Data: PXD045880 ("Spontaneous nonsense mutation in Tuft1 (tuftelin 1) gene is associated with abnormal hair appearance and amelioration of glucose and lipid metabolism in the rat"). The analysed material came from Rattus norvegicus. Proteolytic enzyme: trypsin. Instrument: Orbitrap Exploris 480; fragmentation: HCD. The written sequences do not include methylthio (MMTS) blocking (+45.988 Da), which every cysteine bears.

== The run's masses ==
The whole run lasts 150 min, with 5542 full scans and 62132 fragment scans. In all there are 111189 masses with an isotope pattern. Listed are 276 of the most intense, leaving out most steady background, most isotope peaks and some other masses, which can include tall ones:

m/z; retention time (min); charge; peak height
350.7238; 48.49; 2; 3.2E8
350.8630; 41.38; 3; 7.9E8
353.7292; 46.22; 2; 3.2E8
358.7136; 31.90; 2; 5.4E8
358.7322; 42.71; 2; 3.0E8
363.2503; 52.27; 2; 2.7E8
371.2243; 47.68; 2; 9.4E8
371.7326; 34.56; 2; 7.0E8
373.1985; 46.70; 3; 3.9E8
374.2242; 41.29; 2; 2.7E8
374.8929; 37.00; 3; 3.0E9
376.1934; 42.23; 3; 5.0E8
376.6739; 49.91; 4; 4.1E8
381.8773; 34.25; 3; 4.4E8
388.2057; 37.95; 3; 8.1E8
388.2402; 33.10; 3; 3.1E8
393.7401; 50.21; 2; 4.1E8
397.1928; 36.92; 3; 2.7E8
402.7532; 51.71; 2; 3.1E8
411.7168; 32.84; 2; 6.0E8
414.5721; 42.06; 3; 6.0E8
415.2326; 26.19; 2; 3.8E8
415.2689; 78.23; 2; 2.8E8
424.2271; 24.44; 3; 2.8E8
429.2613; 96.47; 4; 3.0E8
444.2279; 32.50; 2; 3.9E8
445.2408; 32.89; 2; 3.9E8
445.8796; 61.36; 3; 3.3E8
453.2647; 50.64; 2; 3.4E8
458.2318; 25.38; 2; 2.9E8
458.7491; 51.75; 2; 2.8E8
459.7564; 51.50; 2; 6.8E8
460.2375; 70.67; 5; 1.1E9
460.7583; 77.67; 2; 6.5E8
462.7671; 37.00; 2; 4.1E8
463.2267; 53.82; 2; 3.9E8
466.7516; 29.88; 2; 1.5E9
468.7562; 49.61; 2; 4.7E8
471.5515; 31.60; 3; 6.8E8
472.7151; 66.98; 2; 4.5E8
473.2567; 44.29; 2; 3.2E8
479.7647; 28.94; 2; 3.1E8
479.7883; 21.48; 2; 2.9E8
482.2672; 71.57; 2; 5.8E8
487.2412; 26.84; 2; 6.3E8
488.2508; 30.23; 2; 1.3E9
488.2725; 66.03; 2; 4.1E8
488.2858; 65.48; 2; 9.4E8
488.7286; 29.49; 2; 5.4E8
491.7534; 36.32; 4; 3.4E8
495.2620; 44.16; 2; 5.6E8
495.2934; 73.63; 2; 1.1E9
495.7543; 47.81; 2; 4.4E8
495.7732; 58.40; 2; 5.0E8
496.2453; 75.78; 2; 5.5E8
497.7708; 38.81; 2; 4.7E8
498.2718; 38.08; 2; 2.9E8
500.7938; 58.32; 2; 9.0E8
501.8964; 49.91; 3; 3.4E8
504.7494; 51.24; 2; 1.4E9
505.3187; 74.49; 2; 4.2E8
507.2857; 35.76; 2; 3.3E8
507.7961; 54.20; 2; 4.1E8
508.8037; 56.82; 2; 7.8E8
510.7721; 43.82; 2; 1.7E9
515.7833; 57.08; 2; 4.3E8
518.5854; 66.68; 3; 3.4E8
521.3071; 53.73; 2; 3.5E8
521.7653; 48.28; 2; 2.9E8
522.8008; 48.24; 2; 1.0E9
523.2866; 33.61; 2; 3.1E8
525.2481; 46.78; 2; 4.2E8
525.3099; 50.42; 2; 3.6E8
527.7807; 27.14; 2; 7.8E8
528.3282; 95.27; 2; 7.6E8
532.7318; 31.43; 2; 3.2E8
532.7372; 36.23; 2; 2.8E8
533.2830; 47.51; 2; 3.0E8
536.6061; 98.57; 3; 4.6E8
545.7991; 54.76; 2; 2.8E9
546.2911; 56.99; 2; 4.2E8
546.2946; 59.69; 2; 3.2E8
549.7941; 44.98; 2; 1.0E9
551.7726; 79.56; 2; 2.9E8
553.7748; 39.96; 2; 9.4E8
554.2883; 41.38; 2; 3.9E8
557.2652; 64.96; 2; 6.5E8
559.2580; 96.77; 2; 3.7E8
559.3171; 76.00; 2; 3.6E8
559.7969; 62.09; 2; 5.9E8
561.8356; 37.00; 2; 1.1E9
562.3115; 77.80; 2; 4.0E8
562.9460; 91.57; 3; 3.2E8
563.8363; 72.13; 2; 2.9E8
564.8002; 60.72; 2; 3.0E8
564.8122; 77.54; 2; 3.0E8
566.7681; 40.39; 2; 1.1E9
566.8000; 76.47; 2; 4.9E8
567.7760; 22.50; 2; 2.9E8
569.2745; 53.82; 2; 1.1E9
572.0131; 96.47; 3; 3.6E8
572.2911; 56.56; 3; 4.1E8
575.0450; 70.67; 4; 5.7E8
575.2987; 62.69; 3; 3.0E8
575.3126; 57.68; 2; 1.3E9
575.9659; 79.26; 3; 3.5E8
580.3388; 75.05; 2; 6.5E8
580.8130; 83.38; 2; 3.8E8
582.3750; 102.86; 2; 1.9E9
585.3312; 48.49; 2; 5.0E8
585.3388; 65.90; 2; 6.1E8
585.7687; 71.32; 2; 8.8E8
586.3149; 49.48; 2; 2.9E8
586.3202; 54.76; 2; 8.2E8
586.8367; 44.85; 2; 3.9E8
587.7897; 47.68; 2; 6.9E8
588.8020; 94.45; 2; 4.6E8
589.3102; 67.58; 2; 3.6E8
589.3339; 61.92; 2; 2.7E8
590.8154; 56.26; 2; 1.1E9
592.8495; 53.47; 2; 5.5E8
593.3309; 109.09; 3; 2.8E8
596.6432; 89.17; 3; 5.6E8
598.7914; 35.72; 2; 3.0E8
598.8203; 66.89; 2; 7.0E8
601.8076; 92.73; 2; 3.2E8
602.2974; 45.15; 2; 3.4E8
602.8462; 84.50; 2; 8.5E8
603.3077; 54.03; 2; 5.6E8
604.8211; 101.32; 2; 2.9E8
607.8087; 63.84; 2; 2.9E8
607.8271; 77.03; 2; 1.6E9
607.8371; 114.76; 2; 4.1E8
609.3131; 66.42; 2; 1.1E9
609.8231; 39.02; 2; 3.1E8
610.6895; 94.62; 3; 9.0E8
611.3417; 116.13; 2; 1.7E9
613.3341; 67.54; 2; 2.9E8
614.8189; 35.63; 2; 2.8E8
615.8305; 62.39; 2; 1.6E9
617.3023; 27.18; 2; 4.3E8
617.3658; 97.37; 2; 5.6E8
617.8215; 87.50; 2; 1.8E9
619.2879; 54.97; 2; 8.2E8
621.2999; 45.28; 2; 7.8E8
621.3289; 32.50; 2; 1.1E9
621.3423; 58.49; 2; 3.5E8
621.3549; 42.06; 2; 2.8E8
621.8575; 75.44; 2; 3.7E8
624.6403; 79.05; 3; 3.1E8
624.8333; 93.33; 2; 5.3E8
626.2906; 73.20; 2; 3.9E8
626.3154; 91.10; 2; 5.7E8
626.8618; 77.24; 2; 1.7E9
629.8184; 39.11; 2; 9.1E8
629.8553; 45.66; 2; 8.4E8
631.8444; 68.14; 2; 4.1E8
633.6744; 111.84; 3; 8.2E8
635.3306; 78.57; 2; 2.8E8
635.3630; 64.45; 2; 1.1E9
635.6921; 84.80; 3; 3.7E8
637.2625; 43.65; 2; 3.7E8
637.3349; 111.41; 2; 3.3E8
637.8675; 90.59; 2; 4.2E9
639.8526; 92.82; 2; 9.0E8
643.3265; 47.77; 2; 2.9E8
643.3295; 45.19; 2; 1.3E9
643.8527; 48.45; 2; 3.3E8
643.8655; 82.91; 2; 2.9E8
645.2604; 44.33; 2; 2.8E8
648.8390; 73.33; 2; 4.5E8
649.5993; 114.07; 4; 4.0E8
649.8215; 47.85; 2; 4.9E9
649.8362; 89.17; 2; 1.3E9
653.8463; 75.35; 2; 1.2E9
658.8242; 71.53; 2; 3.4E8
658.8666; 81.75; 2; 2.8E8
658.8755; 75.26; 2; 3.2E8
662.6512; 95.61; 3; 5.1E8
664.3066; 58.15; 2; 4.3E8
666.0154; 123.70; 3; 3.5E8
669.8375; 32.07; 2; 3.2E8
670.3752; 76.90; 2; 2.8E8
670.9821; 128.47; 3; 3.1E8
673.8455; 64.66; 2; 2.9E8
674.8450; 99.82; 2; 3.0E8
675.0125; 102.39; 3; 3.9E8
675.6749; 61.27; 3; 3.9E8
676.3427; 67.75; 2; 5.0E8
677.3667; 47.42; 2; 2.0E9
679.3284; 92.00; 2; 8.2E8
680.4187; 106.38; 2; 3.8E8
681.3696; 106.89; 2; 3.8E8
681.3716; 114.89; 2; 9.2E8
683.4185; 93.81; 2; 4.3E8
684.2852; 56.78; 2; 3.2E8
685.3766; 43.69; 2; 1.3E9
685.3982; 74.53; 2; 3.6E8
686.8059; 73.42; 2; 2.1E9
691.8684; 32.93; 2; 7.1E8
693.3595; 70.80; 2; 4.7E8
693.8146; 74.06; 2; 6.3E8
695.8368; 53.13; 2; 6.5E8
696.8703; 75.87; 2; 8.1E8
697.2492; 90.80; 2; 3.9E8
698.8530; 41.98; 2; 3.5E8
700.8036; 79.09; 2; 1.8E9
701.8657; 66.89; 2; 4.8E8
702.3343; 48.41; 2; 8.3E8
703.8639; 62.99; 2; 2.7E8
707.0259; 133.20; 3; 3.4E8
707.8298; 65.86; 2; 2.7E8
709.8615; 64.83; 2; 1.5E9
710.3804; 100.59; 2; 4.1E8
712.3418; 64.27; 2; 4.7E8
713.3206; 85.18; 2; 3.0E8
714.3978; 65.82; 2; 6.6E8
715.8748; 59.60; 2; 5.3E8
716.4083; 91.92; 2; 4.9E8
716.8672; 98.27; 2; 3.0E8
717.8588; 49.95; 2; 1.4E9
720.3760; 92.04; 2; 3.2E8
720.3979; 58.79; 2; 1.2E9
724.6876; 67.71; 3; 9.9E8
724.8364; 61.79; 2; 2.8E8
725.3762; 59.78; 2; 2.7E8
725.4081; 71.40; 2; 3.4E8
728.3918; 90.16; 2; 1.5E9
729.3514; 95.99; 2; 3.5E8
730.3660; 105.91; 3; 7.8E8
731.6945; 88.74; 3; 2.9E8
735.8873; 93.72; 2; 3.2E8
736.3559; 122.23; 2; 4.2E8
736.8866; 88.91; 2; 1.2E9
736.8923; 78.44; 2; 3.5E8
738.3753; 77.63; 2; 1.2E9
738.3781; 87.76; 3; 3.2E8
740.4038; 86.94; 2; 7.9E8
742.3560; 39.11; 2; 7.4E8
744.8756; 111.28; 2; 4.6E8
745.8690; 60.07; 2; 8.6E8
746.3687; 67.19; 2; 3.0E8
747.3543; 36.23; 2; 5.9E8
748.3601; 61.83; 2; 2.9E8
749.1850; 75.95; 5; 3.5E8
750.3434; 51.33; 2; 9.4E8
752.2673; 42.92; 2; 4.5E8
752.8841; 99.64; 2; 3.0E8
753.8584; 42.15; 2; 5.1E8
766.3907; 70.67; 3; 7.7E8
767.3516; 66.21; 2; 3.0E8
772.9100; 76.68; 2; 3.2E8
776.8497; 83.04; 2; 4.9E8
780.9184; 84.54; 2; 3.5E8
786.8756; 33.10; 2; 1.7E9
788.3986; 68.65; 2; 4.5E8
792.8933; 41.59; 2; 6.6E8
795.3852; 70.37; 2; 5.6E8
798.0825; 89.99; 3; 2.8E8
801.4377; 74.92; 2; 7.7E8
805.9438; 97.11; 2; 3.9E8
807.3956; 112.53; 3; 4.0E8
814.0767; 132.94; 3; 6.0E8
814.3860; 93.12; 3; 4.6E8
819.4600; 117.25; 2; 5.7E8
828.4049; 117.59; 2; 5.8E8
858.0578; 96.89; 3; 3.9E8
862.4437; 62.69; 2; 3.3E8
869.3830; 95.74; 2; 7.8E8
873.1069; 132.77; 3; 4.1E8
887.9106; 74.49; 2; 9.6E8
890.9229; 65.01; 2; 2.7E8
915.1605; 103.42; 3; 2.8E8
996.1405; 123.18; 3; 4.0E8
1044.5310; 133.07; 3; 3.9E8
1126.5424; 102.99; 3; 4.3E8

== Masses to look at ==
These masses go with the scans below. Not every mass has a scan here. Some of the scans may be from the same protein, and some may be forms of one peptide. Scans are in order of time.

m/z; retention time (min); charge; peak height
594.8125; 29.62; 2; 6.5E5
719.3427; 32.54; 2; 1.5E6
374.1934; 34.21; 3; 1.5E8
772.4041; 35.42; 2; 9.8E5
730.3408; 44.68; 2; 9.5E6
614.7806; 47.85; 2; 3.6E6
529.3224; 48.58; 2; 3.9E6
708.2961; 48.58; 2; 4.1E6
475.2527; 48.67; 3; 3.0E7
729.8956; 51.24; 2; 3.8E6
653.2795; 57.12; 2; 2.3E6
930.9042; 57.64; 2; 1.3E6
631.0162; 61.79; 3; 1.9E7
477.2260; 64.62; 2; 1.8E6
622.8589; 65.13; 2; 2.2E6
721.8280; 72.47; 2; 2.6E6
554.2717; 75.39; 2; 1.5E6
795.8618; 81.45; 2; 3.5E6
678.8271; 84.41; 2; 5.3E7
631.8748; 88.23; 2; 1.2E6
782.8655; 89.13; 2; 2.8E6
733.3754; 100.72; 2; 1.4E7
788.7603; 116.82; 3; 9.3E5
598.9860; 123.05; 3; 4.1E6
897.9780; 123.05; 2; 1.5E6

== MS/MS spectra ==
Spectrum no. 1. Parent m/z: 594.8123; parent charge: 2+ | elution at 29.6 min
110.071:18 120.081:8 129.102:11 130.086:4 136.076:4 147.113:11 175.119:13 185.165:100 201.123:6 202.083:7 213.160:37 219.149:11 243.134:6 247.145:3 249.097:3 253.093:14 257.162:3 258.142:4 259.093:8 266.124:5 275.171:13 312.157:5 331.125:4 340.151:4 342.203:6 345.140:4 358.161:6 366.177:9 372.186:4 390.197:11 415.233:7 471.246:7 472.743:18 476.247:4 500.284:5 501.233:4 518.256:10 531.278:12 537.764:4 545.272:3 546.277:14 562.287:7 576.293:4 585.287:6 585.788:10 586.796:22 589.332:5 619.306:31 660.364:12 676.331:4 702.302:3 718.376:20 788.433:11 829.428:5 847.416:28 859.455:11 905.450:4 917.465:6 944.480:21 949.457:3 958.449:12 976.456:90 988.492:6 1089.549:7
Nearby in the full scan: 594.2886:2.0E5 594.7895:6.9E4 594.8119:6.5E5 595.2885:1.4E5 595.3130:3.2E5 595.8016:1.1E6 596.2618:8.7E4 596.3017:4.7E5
Peptide: VIEEVTQDQK
ID confidence: very high, 99%
Fragment annotation: y1-H2O+ (129.102); y1-NH3+ (130.086); y1+ (147.113); a2+ (185.165); internal-VT (201.123); b2+ (213.160); internal-IE (243.134); y2-H2O+ (257.162); y2-NH3+ (258.142); internal-EE (259.093); y2+ (275.171); internal-EEV-H2O (340.151); b3+ (342.203); internal-TQD (345.140); internal-EEV (358.161); y3-H2O+ (372.186); y3+ (390.197); b4+ (471.246); y4-NH3+ (501.233); y4+ (518.256); y9++ (545.272); y5+ (619.306); y6+ (718.376); y7+ (847.416); y8-H2O+ (958.449); y8+ (976.456); y9+ (1089.549)

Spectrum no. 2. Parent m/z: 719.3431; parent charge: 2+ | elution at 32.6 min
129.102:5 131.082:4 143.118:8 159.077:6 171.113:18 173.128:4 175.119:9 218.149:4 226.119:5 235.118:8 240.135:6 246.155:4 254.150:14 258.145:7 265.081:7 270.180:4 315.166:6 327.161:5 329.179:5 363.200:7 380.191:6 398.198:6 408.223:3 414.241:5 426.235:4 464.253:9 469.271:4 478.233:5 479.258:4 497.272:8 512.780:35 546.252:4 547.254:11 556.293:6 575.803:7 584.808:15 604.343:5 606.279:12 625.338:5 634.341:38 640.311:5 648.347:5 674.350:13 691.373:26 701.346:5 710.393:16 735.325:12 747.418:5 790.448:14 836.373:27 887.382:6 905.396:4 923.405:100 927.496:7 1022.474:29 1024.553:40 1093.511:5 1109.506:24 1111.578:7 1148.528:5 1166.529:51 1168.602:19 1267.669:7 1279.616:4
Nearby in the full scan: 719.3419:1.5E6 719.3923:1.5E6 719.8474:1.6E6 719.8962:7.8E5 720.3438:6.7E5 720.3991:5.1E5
Peptide: ASLGSVSTEQDSTR
ID confidence: very high, 99%
Fragment annotation: a2+ (131.082); b2+ (159.077); y1+ (175.119); internal-SLG-H2O (240.135); b3-H2O+ (254.150); internal-SLG (258.145); b4+ (329.179); y3+ (363.200); b6-H2O+ (497.272); y10-H2O++ (546.252); y5+ (606.279); y12++ (640.311); y6+ (735.325); y7+ (836.373); y8-H2O+ (905.396); y8+ (923.405); y9+ (1022.474); y10+ (1109.506); y11-H2O+ (1148.528); y11+ (1166.529); y12+ (1279.616)
Probable co-eluting peptide: AVVGSPHVSTASAVR, 2+, precursor 719.39. Ions: b2+ (171.113); b3+ (270.180); y6+ (604.343); b7+ (648.347); y7+ (691.373); b8+ (747.418); y9+ (927.496); y10+ (1024.553); y12+ (1168.602); y13+ (1267.669)

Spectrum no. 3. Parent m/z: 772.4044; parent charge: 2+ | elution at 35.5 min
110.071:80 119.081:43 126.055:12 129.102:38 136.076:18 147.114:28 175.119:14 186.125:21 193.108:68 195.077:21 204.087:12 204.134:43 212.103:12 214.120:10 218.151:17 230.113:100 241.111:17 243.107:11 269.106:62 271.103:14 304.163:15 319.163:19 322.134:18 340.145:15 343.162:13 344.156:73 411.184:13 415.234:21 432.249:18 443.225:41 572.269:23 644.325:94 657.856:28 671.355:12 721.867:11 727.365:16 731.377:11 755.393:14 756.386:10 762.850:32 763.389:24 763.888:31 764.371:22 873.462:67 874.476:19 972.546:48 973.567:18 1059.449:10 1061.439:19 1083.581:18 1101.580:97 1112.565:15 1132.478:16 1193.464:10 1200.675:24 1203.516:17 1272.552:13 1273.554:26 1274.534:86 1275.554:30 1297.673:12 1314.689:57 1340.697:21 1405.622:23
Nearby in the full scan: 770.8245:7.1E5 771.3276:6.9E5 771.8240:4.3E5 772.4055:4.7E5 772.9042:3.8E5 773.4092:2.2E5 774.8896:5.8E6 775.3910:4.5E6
Peptide: TQNVEVTKPDIDGK
ID confidence: very high, 99%
Fragment annotation: y1-H2O+ (129.102); y1+ (147.114); y2-H2O+ (186.125); y2+ (204.134); b2-H2O+ (212.103); internal-NV (214.120); b2+ (230.113); internal-QN (243.107); y3+ (319.163); internal-NVE (343.162); b3+ (344.156); a4+ (415.234); y4+ (432.249); b4+ (443.225); b5+ (572.269); y6+ (644.325); y12++ (657.856); y13++ (721.867); y7-NH3+ (755.393); p-H2O++ (763.389); p-NH3++ (763.888); y8+ (873.462); y9+ (972.546); y10-H2O+ (1083.581); y10+ (1101.580); b10+ (1112.565); y12-NH3+ (1297.673); y12+ (1314.689)

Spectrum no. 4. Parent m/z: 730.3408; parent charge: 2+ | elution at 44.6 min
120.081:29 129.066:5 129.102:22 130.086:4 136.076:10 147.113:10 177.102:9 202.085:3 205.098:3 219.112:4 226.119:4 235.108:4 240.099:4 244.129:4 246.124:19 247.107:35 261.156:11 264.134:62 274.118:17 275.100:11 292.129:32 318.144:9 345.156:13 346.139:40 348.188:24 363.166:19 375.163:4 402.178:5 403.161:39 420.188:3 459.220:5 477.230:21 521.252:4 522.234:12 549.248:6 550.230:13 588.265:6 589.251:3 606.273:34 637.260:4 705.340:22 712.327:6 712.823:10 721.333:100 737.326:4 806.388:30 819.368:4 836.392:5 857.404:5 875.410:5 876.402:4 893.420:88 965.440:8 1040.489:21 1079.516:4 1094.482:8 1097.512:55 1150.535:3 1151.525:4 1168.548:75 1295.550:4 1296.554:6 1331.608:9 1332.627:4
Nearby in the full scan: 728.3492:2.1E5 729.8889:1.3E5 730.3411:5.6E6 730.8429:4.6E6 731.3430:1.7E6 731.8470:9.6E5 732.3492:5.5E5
Peptide: QYAGFSTVEESNK
ID confidence: very high, 99%
Fragment annotation: Imm-F (120.081); internal-AG (129.066); y1-H2O+ (129.102); y1-NH3+ (130.086); Imm-Y (136.076); y1+ (147.113); internal-GF-CO (177.102); internal-GF (205.098); internal-YA (235.108); y2-NH3+ (244.129); y2+ (261.156); a2+ (264.134); b2-H2O+ (274.118); b2-NH3+ (275.100); b2+ (292.129); b3-H2O+ (345.156); b3-NH3+ (346.139); y3+ (348.188); b3+ (363.166); b4-H2O+ (402.178); b4-NH3+ (403.161); b4+ (420.188); y4-H2O+ (459.220); y4+ (477.230); b5-H2O+ (549.248); b5-NH3+ (550.230); y5-H2O+ (588.265); y5-NH3+ (589.251); y5+ (606.273); b6-NH3+ (637.260); y6+ (705.340); p-H2O++ (721.333); b7-H2O+ (737.326); y7+ (806.388); b8-H2O+ (836.392); y8-H2O+ (875.410); y8-NH3+ (876.402); y8+ (893.420); b9-H2O+ (965.440); y9+ (1040.489); b10-H2O+ (1094.482); y10+ (1097.512); y11-H2O+ (1150.535); y11-NH3+ (1151.525); y11+ (1168.548); b12-H2O+ (1295.550); b12-H2O+ isotope (1296.554); y12+ (1331.608)

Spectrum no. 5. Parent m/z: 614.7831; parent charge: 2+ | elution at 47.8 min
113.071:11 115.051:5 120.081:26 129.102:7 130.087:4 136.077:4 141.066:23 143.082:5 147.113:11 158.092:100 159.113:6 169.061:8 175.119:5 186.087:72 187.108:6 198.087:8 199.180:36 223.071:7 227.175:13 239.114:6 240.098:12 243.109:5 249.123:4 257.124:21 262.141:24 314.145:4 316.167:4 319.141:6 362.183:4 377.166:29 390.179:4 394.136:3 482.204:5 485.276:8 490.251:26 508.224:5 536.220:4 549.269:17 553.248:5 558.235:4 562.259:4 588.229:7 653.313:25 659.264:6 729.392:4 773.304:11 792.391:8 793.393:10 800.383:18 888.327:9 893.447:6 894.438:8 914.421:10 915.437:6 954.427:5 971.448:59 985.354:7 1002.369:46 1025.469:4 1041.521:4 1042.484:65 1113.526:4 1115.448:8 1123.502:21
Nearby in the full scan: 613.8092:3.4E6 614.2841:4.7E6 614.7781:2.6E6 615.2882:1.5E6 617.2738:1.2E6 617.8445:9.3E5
Peptide: IINDNATYCR
ID confidence: high, 90%
Fragment annotation: Imm-Y (136.077); y1-NH3+ (158.092); y1+ (175.119); a2+ (199.180); b2+ (227.175); y9++ (558.235); y4+ (588.229); y5+ (659.264); y6+ (773.304); y7+ (888.327); y8-NH3+ (985.354); y8+ (1002.369); y9+ (1115.448)

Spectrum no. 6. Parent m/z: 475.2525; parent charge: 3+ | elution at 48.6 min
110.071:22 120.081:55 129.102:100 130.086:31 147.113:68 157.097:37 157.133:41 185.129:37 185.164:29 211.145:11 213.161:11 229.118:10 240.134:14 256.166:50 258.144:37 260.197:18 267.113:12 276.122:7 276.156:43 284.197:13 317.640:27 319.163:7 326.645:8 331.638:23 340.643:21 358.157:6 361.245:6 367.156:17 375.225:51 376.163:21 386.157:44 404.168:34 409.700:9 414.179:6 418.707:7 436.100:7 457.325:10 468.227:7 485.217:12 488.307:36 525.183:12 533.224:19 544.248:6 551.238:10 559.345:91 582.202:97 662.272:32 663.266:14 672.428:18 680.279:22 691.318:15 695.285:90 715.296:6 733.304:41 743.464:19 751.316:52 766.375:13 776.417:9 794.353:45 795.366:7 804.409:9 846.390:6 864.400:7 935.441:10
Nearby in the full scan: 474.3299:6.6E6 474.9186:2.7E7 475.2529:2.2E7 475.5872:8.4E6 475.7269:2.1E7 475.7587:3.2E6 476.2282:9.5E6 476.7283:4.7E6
Peptide: EHHFEAIALVEK selected as M+1
ID confidence: high, 90%
Fragment annotation: Imm-H (110.071); Imm-F (120.081); y1-H2O+ (129.102); y1-NH3+ (130.086); y1+ (147.113); internal-AI-CO (157.133); internal-AI (185.129); internal-LV-CO (185.164); internal-LV (213.161); internal-VE (229.118); y2-H2O+ (258.144); b2+ (267.113); b4++ (276.122); y2+ (276.156); internal-ALV (284.197); b5-H2O++ (331.638); b5++ (340.643); b6-H2O++ (367.156); y3+ (375.225); b6++ (376.163); b3-H2O+ (386.157); b3+ (404.168); internal-HFE (414.179); b8++ (468.227); internal-HFEA (485.217); y4+ (488.307); b4-H2O+ (533.224); b4+ (551.238); y5+ (559.345); b5-H2O+ (662.272); y6+ (672.428); b5+ (680.279); b6-H2O+ (733.304); y7+ (743.464); b6+ (751.316); b7-H2O+ (846.390); b7+ (864.400); b8+ (935.441)
Probable co-eluting peptide: GVVLGGCGDK, 2+, precursor 475.73. Ions: b2+ (157.097); b3+ (256.166); y3+ (319.163); y5+ (525.183); y6+ (582.202); y7+ (695.285); y8+ (794.353)

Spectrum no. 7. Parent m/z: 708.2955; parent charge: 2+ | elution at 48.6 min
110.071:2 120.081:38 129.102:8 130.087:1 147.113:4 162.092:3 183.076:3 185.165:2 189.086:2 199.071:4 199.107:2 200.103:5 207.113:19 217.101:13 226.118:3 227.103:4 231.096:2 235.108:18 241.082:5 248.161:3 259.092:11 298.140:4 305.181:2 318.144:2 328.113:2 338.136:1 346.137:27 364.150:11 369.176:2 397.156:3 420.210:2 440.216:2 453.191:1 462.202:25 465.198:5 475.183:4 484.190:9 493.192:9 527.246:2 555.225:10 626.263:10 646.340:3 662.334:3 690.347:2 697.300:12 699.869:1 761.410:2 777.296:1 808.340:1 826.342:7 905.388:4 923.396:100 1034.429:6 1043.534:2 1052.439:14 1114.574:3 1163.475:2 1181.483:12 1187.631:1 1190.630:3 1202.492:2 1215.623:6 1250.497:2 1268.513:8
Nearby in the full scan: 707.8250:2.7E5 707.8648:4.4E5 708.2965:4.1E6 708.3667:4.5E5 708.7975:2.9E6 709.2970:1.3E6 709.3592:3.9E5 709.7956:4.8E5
Peptide: FSEEPEAAASCTK
ID confidence: very high, 99%
Fragment annotation: Imm-F (120.081); y1-H2O+ (129.102); y1-NH3+ (130.087); y1+ (147.113); internal-EP-CO (199.107); a2+ (207.113); internal-EP (227.103); internal-EE-CO (231.096); b2+ (235.108); internal-EE-H2O (241.082); y2+ (248.161); internal-EE (259.092); internal-PEA (298.140); b3-H2O+ (346.137); b3+ (364.150); internal-PEAA (369.176); y3+ (397.156); internal-PEAAA (440.216); y9++ (462.202); a4+ (465.198); b4-H2O+ (475.183); y4+ (484.190); b4+ (493.192); internal-PEAAAS (527.246); y5+ (555.225); y6+ (626.263); y7+ (697.300); y8-H2O+ (808.340); y8+ (826.342); y9-H2O+ (905.388); y9+ (923.396); y10-H2O+ (1034.429); y10+ (1052.439); y11-H2O+ (1163.475); y11+ (1181.483); y12-H2O+ (1250.497); y12+ (1268.513)

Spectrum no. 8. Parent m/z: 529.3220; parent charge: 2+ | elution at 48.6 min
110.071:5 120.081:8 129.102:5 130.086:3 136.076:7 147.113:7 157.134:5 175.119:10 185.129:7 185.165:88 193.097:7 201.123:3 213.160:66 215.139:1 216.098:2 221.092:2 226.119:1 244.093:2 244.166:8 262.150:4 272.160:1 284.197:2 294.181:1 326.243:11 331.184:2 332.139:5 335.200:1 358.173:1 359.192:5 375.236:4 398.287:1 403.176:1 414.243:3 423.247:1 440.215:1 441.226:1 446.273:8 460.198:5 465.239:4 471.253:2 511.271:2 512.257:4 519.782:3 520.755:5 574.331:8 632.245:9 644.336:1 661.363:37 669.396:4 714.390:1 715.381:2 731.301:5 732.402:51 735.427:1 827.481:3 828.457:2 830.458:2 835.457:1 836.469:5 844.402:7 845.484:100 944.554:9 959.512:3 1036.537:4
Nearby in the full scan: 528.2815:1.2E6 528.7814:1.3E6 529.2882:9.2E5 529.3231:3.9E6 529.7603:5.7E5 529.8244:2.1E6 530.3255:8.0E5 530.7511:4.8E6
Peptide: IVLASQAISR
ID confidence: very high, 99%
Fragment annotation: internal-LA-CO (157.134); y1+ (175.119); internal-LA (185.129); a2+ (185.165); internal-IS (201.123); b2+ (213.160); internal-SQ (216.098); y2+ (262.150); internal-LAS (272.160); internal-VLA (284.197); b3+ (326.243); y6++ (331.184); internal-ASQA (358.173); y3+ (375.236); y8-H2O++ (414.243); y8++ (423.247); y4+ (446.273); y5+ (574.331); y6-NH3+ (644.336); y6+ (661.363); y7-H2O+ (714.390); y7-NH3+ (715.381); y7+ (732.402); y8-H2O+ (827.481); y8-NH3+ (828.457); y8+ (845.484); y9+ (944.554)

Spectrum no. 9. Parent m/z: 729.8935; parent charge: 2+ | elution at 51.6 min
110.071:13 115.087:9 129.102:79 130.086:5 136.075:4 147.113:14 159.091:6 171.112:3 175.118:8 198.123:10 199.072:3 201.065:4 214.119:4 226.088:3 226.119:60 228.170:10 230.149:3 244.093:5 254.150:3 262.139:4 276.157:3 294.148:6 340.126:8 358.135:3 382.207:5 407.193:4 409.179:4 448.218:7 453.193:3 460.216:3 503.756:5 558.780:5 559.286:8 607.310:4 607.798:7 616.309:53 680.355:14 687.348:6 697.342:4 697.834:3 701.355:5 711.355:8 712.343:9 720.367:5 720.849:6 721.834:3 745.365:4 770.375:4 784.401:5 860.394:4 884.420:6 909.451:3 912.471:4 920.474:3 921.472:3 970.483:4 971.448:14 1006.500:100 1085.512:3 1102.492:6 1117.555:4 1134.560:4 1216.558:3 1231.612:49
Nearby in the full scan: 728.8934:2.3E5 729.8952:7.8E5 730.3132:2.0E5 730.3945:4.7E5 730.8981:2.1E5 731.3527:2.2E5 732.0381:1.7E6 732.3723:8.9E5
Peptide: VKPQPSFQVWDK
ID confidence: very high, 99%
Fragment annotation: y1-H2O+ (129.102); y1-NH3+ (130.086); y1+ (147.113); Imm-W (159.091); internal-PQ-CO (198.123); internal-PQ (226.119); b2+ (228.170); y2+ (262.139); y3+ (448.218); internal-QPSF (460.216); y8++ (503.756); y9-H2O++ (558.780); internal-PSFQV (559.286); y10-H2O++ (607.310); y10-NH3++ (607.798); y10++ (616.309); y11++ (680.355); internal-PSFQVW (745.365); y7+ (909.451); y8+ (1006.500); y9+ (1134.560); y10+ (1231.612)

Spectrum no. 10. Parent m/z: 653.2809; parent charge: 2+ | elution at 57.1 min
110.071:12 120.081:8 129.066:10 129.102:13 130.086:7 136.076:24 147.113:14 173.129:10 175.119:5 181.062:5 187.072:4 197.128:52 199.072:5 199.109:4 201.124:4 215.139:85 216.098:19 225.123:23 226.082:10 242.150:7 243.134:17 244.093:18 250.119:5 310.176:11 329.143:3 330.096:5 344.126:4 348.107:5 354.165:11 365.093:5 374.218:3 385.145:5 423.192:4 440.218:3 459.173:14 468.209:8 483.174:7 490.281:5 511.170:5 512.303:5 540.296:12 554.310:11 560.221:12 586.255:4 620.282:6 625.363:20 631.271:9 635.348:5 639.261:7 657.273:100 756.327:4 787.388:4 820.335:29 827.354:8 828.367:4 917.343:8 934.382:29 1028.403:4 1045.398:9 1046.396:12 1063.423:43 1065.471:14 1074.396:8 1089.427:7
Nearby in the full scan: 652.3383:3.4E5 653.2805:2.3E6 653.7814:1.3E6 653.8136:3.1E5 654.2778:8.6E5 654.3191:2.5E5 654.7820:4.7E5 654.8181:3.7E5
Peptide: EIENYPTCYK
ID confidence: very high, 99%
Fragment annotation: y1-H2O+ (129.102); y1-NH3+ (130.086); Imm-Y (136.076); y1+ (147.113); internal-PT (199.109); a2+ (215.139); internal-EN-CO (216.098); b2-H2O+ (225.123); internal-EN-H2O (226.082); b2+ (243.134); internal-EN (244.093); y2+ (310.176); y5++ (329.143); internal-PTC-H2O (330.096); internal-PTC (348.107); b3-H2O+ (354.165); y3+ (459.173); b4-H2O+ (468.209); internal-YPTC (511.170); y4+ (560.221); b5-H2O+ (631.271); y5-H2O+ (639.261); y5+ (657.273); y6+ (820.335); y7+ (934.382); y8-NH3+ (1046.396); y8+ (1063.423)

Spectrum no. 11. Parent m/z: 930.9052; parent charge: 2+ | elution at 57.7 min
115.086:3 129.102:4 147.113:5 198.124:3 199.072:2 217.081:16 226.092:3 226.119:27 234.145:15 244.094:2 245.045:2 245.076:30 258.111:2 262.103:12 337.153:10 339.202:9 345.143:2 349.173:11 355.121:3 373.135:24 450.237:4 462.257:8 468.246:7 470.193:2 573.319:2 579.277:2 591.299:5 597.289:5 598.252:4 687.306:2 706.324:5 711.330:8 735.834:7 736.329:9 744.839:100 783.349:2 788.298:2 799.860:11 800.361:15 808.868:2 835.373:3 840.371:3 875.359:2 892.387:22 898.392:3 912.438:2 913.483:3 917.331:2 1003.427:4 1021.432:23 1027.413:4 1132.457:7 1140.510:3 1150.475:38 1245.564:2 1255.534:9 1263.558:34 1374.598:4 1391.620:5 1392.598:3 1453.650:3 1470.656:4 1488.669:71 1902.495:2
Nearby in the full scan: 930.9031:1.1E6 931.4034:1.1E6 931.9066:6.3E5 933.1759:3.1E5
Peptide: DEQPQLEEGEDELDSK
ID confidence: very high, 99%
Fragment annotation: y1-H2O+ (129.102); y1+ (147.113); internal-QP-CO (198.124); a2+ (217.081); internal-QP (226.119); y2+ (234.145); b2+ (245.076); internal-PQL (339.202); a3+ (345.143); y3+ (349.173); b3-H2O+ (355.121); b3+ (373.135); y4+ (462.257); internal-PQLE (468.246); b4+ (470.193); y5+ (591.299); internal-PQLEE (597.289); b5+ (598.252); y12-H2O++ (687.306); y6+ (706.324); b6+ (711.330); y13-H2O++ (735.834); y13-NH3++ (736.329); y13++ (744.839); y14-H2O++ (799.860); y14-NH3++ (800.361); y14++ (808.868); y7+ (835.373); b7+ (840.371); y8-NH3+ (875.359); y8+ (892.387); y9-H2O+ (1003.427); y9+ (1021.432); y10-H2O+ (1132.457); y10+ (1150.475); y11+ (1263.558); y12-NH3+ (1374.598); y12+ (1391.620); y13-H2O+ (1470.656); y13+ (1488.669)

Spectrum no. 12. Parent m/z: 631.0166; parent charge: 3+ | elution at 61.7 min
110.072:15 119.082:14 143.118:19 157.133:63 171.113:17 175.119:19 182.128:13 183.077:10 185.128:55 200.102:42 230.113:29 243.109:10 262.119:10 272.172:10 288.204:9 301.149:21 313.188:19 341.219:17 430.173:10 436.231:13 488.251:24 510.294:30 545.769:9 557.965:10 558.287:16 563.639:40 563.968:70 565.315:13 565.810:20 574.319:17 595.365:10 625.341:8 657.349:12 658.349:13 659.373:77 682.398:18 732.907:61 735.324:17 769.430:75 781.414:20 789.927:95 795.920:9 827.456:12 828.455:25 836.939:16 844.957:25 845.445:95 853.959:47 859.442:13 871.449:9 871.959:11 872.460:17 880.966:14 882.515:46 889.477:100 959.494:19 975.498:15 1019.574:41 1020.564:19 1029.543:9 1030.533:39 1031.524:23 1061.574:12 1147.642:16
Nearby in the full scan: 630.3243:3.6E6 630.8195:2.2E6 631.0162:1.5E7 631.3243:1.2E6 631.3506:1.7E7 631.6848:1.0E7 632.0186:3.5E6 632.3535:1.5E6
Peptide: IAQNFGLQHLSSGHLLR
ID confidence: very high, 99%
Fragment annotation: Imm-H (110.072); internal-GL-CO (143.118); a2+ (157.133); internal-GL (171.113); y1+ (175.119); b2+ (185.128); internal-AQ (200.102); internal-QN (243.109); internal-NF (262.119); y2+ (288.204); b3+ (313.188); internal-GLQH (436.231); y9++ (510.294); y10-H2O++ (565.315); y10-NH3++ (565.810); y10++ (574.319); y5+ (595.365); p-NH3+++ (625.341); y12++ (659.373); y6+ (682.398); y13++ (732.907); y7+ (769.430); y14-NH3++ (781.414); y14++ (789.927); y15-H2O++ (844.957); y15-NH3++ (845.445); y15++ (853.959); b8+ (872.460); y16-NH3++ (880.966); y8+ (882.515); y16++ (889.477); y9+ (1019.574); y10+ (1147.642)

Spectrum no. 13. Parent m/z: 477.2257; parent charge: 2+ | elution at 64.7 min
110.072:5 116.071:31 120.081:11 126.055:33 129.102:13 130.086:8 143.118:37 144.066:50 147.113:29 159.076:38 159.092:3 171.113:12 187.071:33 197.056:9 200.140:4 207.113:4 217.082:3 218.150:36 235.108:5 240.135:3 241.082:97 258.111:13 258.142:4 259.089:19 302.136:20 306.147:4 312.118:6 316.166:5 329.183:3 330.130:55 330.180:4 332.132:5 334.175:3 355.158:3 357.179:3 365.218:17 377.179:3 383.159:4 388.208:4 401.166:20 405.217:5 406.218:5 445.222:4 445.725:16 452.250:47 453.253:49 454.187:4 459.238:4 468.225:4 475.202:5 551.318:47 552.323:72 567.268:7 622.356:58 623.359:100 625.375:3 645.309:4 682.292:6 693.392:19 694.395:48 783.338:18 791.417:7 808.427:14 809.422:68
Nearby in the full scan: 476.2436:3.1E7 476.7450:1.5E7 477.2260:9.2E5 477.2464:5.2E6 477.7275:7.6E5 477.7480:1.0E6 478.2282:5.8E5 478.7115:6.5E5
Peptide: GLTDLSACK
ID confidence: high, 85%
Fragment annotation: y1-H2O+ (129.102); y1-NH3+ (130.086); a2+ (143.118); y1+ (147.113); b2+ (171.113); y4+ (454.187); p-H2O++ (468.225); y5+ (567.268); y6+ (682.292); y7+ (783.338)

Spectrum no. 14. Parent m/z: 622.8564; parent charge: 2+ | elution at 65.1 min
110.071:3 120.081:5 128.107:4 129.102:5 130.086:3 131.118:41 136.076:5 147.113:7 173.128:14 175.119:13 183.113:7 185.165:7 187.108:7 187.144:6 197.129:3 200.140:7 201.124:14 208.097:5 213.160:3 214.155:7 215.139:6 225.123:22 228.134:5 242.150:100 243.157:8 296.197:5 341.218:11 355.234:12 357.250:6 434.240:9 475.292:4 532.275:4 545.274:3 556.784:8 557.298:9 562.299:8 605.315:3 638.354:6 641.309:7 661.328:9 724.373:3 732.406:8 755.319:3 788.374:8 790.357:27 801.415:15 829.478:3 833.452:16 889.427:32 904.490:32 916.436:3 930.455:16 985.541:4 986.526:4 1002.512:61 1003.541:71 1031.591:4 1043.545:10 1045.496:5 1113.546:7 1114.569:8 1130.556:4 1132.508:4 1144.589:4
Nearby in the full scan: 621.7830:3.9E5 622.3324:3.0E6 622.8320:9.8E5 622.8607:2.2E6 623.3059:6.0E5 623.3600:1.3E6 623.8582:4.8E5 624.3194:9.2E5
Peptide: LQVATAVQWTK
ID confidence: very high, 99%
Fragment annotation: y1-H2O+ (129.102); y1-NH3+ (130.086); y1+ (147.113); internal-QV-CO (200.140); a2+ (214.155); b2-NH3+ (225.123); internal-QV (228.134); b2+ (242.150); b3+ (341.218); y3+ (434.240); y4-NH3+ (545.274); y4+ (562.299); y6+ (732.406); y7+ (833.452); y8+ (904.490); y9-H2O+ (985.541); y9-NH3+ (986.526)

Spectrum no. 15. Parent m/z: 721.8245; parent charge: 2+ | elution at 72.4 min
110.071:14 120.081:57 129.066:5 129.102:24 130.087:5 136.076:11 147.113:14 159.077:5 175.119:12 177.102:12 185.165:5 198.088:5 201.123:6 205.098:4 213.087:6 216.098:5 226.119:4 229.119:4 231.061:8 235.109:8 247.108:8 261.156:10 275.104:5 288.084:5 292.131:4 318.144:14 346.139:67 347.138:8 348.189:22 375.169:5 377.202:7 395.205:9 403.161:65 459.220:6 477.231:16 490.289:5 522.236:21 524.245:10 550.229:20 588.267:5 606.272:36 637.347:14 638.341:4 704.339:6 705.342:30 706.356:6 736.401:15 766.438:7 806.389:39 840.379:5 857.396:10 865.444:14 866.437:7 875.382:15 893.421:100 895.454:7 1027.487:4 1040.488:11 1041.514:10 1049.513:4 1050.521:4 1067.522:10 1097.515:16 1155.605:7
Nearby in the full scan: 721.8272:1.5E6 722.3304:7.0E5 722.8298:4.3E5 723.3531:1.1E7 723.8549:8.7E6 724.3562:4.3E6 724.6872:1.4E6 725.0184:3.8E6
Compared with scan 4, this peptide measures about 17.03 Da lighter. The peaks in common include scan 4's y3+, y4+, y5+, y6+, y7+, y8+, y9+ and y10+. Shifted by that mass: that scan's b2+ to 275.104, b3+ to 346.139, b4+ to 403.161.
Peptide: (pyro)-QYAGFSTVEESNK
ID confidence: very high, 99%
Fragment annotation: Imm-F (120.081); internal-AG (129.066); y1-H2O+ (129.102); y1-NH3+ (130.087); Imm-Y (136.076); y1+ (147.113); internal-GF-CO (177.102); internal-TV (201.123); internal-GF (205.098); internal-VE (229.119); internal-YA (235.109); a2+ (247.108); y2+ (261.156); b2+ (275.104); internal-YAG (292.131); a3+ (318.144); b3+ (346.139); y3+ (348.189); a4+ (375.169); b4+ (403.161); y4-H2O+ (459.220); y4+ (477.231); a5+ (522.236); b5+ (550.229); y5-H2O+ (588.267); y5+ (606.272); y6+ (705.342); y7+ (806.389); y8+ (893.421); y9+ (1040.488); y10+ (1097.515)

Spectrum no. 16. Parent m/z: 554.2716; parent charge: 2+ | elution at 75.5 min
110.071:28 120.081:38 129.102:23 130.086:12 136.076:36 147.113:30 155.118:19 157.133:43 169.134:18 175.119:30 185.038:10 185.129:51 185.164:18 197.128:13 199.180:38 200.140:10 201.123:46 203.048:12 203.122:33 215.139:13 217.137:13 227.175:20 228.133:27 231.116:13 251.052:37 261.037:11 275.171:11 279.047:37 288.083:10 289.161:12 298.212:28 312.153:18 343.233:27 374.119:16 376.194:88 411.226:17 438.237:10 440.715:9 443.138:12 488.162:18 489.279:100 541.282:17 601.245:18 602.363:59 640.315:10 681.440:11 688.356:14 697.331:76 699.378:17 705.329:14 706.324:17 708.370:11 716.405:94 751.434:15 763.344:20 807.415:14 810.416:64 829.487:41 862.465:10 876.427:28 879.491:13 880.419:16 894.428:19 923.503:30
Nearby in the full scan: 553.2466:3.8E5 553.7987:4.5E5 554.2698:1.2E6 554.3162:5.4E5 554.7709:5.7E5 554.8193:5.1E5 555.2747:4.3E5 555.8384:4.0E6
Peptide: ECLNLLSNR
ID confidence: very high, 99%
Fragment annotation: y1+ (175.119); a2+ (251.052); b2-H2O+ (261.037); b2+ (279.047); y2+ (289.161); b3-H2O+ (374.119); y3+ (376.194); b4-H2O+ (488.162); y4+ (489.279); b5-H2O+ (601.245); y5+ (602.363); y6-NH3+ (699.378); y6+ (716.405); y7+ (829.487)

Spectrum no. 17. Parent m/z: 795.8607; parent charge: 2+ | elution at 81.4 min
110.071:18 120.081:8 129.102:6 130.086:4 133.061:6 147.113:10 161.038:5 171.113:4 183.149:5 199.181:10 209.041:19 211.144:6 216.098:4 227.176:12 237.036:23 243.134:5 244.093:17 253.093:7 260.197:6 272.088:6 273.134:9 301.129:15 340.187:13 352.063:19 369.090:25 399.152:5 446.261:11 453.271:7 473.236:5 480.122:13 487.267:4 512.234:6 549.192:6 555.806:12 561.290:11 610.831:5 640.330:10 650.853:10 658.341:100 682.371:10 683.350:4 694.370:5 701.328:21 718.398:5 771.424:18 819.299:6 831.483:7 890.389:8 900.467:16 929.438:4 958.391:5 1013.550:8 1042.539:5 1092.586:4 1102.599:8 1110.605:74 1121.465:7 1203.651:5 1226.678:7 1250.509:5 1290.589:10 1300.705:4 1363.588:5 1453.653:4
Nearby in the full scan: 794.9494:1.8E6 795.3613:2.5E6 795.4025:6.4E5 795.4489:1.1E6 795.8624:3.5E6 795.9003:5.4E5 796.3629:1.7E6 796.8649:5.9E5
Peptide: HYCVILDPMGPDGK
ID confidence: very high, 99%
Fragment annotation: Imm-H (110.071); y1-H2O+ (129.102); y1-NH3+ (130.086); y1+ (147.113); a2+ (273.134); b2+ (301.129); y5+ (473.236); b4+ (549.192); y7+ (701.328); b7+ (890.389); y9+ (929.438); y12+ (1290.589); y13+ (1453.653)

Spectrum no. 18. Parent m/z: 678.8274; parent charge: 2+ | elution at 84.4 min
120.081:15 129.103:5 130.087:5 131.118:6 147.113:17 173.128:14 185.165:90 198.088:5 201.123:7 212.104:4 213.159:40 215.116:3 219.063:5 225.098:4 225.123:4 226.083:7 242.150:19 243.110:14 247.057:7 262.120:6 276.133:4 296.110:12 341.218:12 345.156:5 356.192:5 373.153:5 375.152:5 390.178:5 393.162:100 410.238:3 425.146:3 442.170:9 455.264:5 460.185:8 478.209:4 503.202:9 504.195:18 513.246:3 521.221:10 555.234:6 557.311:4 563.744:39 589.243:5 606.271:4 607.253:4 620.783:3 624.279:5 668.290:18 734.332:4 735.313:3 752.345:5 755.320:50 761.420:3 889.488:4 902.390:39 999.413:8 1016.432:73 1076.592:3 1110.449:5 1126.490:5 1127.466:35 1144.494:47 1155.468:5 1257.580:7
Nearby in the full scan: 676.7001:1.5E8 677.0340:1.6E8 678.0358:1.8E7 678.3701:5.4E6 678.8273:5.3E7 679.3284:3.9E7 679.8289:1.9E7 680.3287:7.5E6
Peptide: VLQNFSFQPCK
ID confidence: very high, 99%
Fragment annotation: Imm-F (120.081); y1-H2O+ (129.103); y1-NH3+ (130.087); y1+ (147.113); a2+ (185.165); b2+ (213.159); internal-QN-CO (215.116); internal-PC-CO (219.063); internal-LQ (242.150); internal-QN (243.110); internal-PC (247.057); internal-NF (262.120); internal-FQ (276.133); y2+ (296.110); b3+ (341.218); internal-LQN (356.192); y3-H2O+ (375.152); internal-QNF (390.178); y3+ (393.162); b4+ (455.264); y4-NH3+ (504.195); y4+ (521.221); y9-H2O++ (563.744); y10-NH3++ (620.783); y5+ (668.290); y6+ (755.320); y7+ (902.390); y8-NH3+ (999.413); y8+ (1016.432); y9-H2O+ (1126.490); y9-NH3+ (1127.466); y9+ (1144.494); y10+ (1257.580)

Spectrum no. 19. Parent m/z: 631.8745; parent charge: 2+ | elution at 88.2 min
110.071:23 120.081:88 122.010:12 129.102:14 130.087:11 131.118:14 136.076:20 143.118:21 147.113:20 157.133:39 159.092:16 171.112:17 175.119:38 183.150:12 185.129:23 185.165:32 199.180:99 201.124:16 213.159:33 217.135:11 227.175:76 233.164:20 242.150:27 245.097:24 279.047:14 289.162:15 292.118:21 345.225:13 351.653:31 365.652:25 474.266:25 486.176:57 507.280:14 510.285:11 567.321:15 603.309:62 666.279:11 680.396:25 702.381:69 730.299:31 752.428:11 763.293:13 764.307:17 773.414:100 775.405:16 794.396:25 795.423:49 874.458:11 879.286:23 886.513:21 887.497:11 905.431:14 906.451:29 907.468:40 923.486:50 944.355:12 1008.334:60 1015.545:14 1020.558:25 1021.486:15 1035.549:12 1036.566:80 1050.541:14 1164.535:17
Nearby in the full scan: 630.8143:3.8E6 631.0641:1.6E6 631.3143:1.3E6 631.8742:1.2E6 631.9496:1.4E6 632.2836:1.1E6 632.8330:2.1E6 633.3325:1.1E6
Peptide: LLLQDLGYTVK
ID confidence: very high, 99%
Fragment annotation: y1-H2O+ (129.102); y1-NH3+ (130.087); Imm-Y (136.076); y1+ (147.113); a2+ (199.180); b2+ (227.175); y4+ (510.285); y5+ (567.321); y6+ (680.396); y7+ (795.423); y8-NH3+ (906.451); y8+ (923.486); y9+ (1036.566)
Probable co-eluting peptide: HSM(ox)NPFCEIAVEEAVR, 3+, precursor 631.95. Ions: y1+ (175.119); y3+ (345.225); y4+ (474.266); b4+ (486.176); y5+ (603.309); y6+ (702.381); b6+ (730.299); y7+ (773.414); b8+ (1008.334); y9+ (1015.545); y10+ (1164.535)

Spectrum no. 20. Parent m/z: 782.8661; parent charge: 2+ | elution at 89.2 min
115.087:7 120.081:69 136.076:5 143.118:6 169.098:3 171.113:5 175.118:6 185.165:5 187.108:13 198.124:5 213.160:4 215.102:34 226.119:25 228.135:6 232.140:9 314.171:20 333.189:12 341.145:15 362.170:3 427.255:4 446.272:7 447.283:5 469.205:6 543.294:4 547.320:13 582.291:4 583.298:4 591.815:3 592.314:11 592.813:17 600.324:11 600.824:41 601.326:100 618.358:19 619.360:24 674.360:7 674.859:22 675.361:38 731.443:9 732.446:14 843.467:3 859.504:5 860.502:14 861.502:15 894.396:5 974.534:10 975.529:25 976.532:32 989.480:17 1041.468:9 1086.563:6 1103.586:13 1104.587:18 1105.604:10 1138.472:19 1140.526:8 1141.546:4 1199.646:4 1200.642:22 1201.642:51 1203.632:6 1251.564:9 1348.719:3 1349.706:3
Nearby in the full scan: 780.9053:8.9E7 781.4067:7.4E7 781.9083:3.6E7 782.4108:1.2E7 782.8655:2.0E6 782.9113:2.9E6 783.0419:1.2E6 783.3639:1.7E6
Peptide: DVVICPDTSLEEAK
ID confidence: high, 90%
Fragment annotation: a2+ (187.108); b2+ (215.102); b3+ (314.171); b4+ (427.255); y9+ (989.480); y10+ (1138.472); y11+ (1251.564)

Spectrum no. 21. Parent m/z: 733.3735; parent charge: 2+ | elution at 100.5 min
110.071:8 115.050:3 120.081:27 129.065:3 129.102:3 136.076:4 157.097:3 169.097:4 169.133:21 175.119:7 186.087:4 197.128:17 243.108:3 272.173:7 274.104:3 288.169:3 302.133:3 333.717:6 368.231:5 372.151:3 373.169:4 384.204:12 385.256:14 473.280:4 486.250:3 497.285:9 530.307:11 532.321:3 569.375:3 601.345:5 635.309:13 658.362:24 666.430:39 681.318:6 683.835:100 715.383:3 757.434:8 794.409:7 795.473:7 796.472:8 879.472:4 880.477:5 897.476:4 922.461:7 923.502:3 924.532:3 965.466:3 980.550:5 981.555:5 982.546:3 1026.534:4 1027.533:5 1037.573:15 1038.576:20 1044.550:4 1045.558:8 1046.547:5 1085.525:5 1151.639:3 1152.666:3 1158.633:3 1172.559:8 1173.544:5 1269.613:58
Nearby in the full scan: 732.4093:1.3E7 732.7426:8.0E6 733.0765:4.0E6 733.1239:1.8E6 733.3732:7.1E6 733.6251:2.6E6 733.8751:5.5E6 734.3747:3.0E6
Peptide: VPPSYQLCFIPR
ID confidence: very high, 99%
Fragment annotation: Imm-F (120.081); Imm-Y (136.076); a2+ (169.133); y1+ (175.119); b2+ (197.128); y2+ (272.173); y3-NH3+ (368.231); y3+ (385.256); y4+ (532.321); y10++ (635.309); y5+ (681.318); y11++ (683.835); y6+ (794.409); y7+ (922.461); y8+ (1085.525); y9+ (1172.559); y10+ (1269.613)

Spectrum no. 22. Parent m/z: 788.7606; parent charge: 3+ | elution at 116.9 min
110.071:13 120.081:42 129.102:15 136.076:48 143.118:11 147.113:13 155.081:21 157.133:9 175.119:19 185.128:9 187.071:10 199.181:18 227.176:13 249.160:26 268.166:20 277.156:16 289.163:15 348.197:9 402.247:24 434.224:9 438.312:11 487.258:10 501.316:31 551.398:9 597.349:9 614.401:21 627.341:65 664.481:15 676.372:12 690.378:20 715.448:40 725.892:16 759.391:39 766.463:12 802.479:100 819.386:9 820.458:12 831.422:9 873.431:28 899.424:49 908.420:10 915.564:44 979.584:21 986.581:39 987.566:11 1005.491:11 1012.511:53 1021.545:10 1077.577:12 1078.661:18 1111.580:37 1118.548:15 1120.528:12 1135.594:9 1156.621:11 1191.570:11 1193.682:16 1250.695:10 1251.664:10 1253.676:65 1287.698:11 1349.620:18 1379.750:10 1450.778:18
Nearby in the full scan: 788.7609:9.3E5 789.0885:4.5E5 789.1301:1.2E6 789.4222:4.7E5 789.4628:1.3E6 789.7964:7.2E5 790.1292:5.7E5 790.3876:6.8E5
Peptide: IDHLSFGELVPGIINPLDGTEK
ID confidence: high, 90%
Fragment annotation: Imm-H (110.071); Imm-F (120.081); y1-H2O+ (129.102); y1+ (147.113); internal-PGI (268.166); y4+ (434.224); y12++ (627.341); y7+ (759.391); y8+ (873.431); b8+ (899.424); b9+ (1012.511); b10+ (1111.580); y11+ (1156.621); y12+ (1253.676)

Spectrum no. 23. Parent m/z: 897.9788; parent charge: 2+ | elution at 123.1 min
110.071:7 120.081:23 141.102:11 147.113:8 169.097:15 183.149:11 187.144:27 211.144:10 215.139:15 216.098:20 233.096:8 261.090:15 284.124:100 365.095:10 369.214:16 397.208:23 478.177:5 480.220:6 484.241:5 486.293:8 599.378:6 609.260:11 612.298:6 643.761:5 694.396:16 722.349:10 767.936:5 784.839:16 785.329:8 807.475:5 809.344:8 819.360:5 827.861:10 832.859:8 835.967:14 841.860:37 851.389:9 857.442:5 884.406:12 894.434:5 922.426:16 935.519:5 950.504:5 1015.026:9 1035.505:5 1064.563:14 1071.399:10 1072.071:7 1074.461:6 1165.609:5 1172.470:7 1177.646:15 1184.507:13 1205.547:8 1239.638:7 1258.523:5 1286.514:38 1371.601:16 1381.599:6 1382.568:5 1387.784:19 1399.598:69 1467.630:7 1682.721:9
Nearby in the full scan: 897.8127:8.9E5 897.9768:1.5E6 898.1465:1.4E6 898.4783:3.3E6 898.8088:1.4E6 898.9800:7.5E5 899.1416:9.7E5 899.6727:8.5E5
Peptide: EMFPIIEQYGDILVK
ID confidence: very high, 99%
Fragment annotation: Imm-F (120.081); y1+ (147.113); a2+ (233.096); b2+ (261.090); y12++ (694.396); y13++ (767.936); y8+ (935.519); y9+ (1064.563); y10+ (1177.646); y12+ (1387.784)

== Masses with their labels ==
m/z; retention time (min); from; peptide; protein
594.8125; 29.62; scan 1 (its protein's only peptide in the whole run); VIEEVTQDQK; Cog1 (rests on one peptide)
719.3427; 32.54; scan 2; ASLGSVSTEQDSTR; Ganc
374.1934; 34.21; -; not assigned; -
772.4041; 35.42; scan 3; TQNVEVTKPDIDGK; Cd2ap
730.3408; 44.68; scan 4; QYAGFSTVEESNK; Mmut
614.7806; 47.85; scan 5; IINDNATYCR; Nop56
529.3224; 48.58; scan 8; IVLASQAISR; Eif2b4
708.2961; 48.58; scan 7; FSEEPEAAASCTK; Nop56
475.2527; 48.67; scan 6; EHHFEAIALVEK selected as M+1; Akr7a2
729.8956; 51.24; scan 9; VKPQPSFQVWDK; St6gal1
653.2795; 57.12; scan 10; EIENYPTCYK; Napg
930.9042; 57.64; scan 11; DEQPQLEEGEDELDSK; Arhgdib
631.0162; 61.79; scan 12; IAQNFGLQHLSSGHLLR; Ak4
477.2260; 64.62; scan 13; GLTDLSACK; Nop56
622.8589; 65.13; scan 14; LQVATAVQWTK; Itga5
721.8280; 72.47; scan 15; (pyro)-QYAGFSTVEESNK; Mmut
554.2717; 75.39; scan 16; ECLNLLSNR; Mtx3
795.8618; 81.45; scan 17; HYCVILDPMGPDGK; Mvp
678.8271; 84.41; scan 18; VLQNFSFQPCK; Cyp3a2 (or a close relative)
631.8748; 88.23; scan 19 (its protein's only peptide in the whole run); LLLQDLGYTVK; Casp1 (rests on one peptide)
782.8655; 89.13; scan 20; DVVICPDTSLEEAK; Park7
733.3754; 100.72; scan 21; VPPSYQLCFIPR; Cyp2c55
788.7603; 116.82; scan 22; IDHLSFGELVPGIINPLDGTEK; Ergic2
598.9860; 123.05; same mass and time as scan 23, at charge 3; EMFPIIEQYGDILVK; Cyp3a2 (or a close relative)
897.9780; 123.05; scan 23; EMFPIIEQYGDILVK; Cyp3a2 (or a close relative)

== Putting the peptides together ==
- Scans 5, 7 and 13: 3 peptides of Nucleolar protein 56 (Nop56, F7FCF9). These scans cover residues 135-143, 203-212 and 560-572 of its 588 residues.
- Scans 18 and 23: 2 peptides of Cytochrome P450 3A2 (Cyp3a2, P05183). These scans cover residues 144-158 and 460-470 of its 504 residues. Each could also come from a close relative.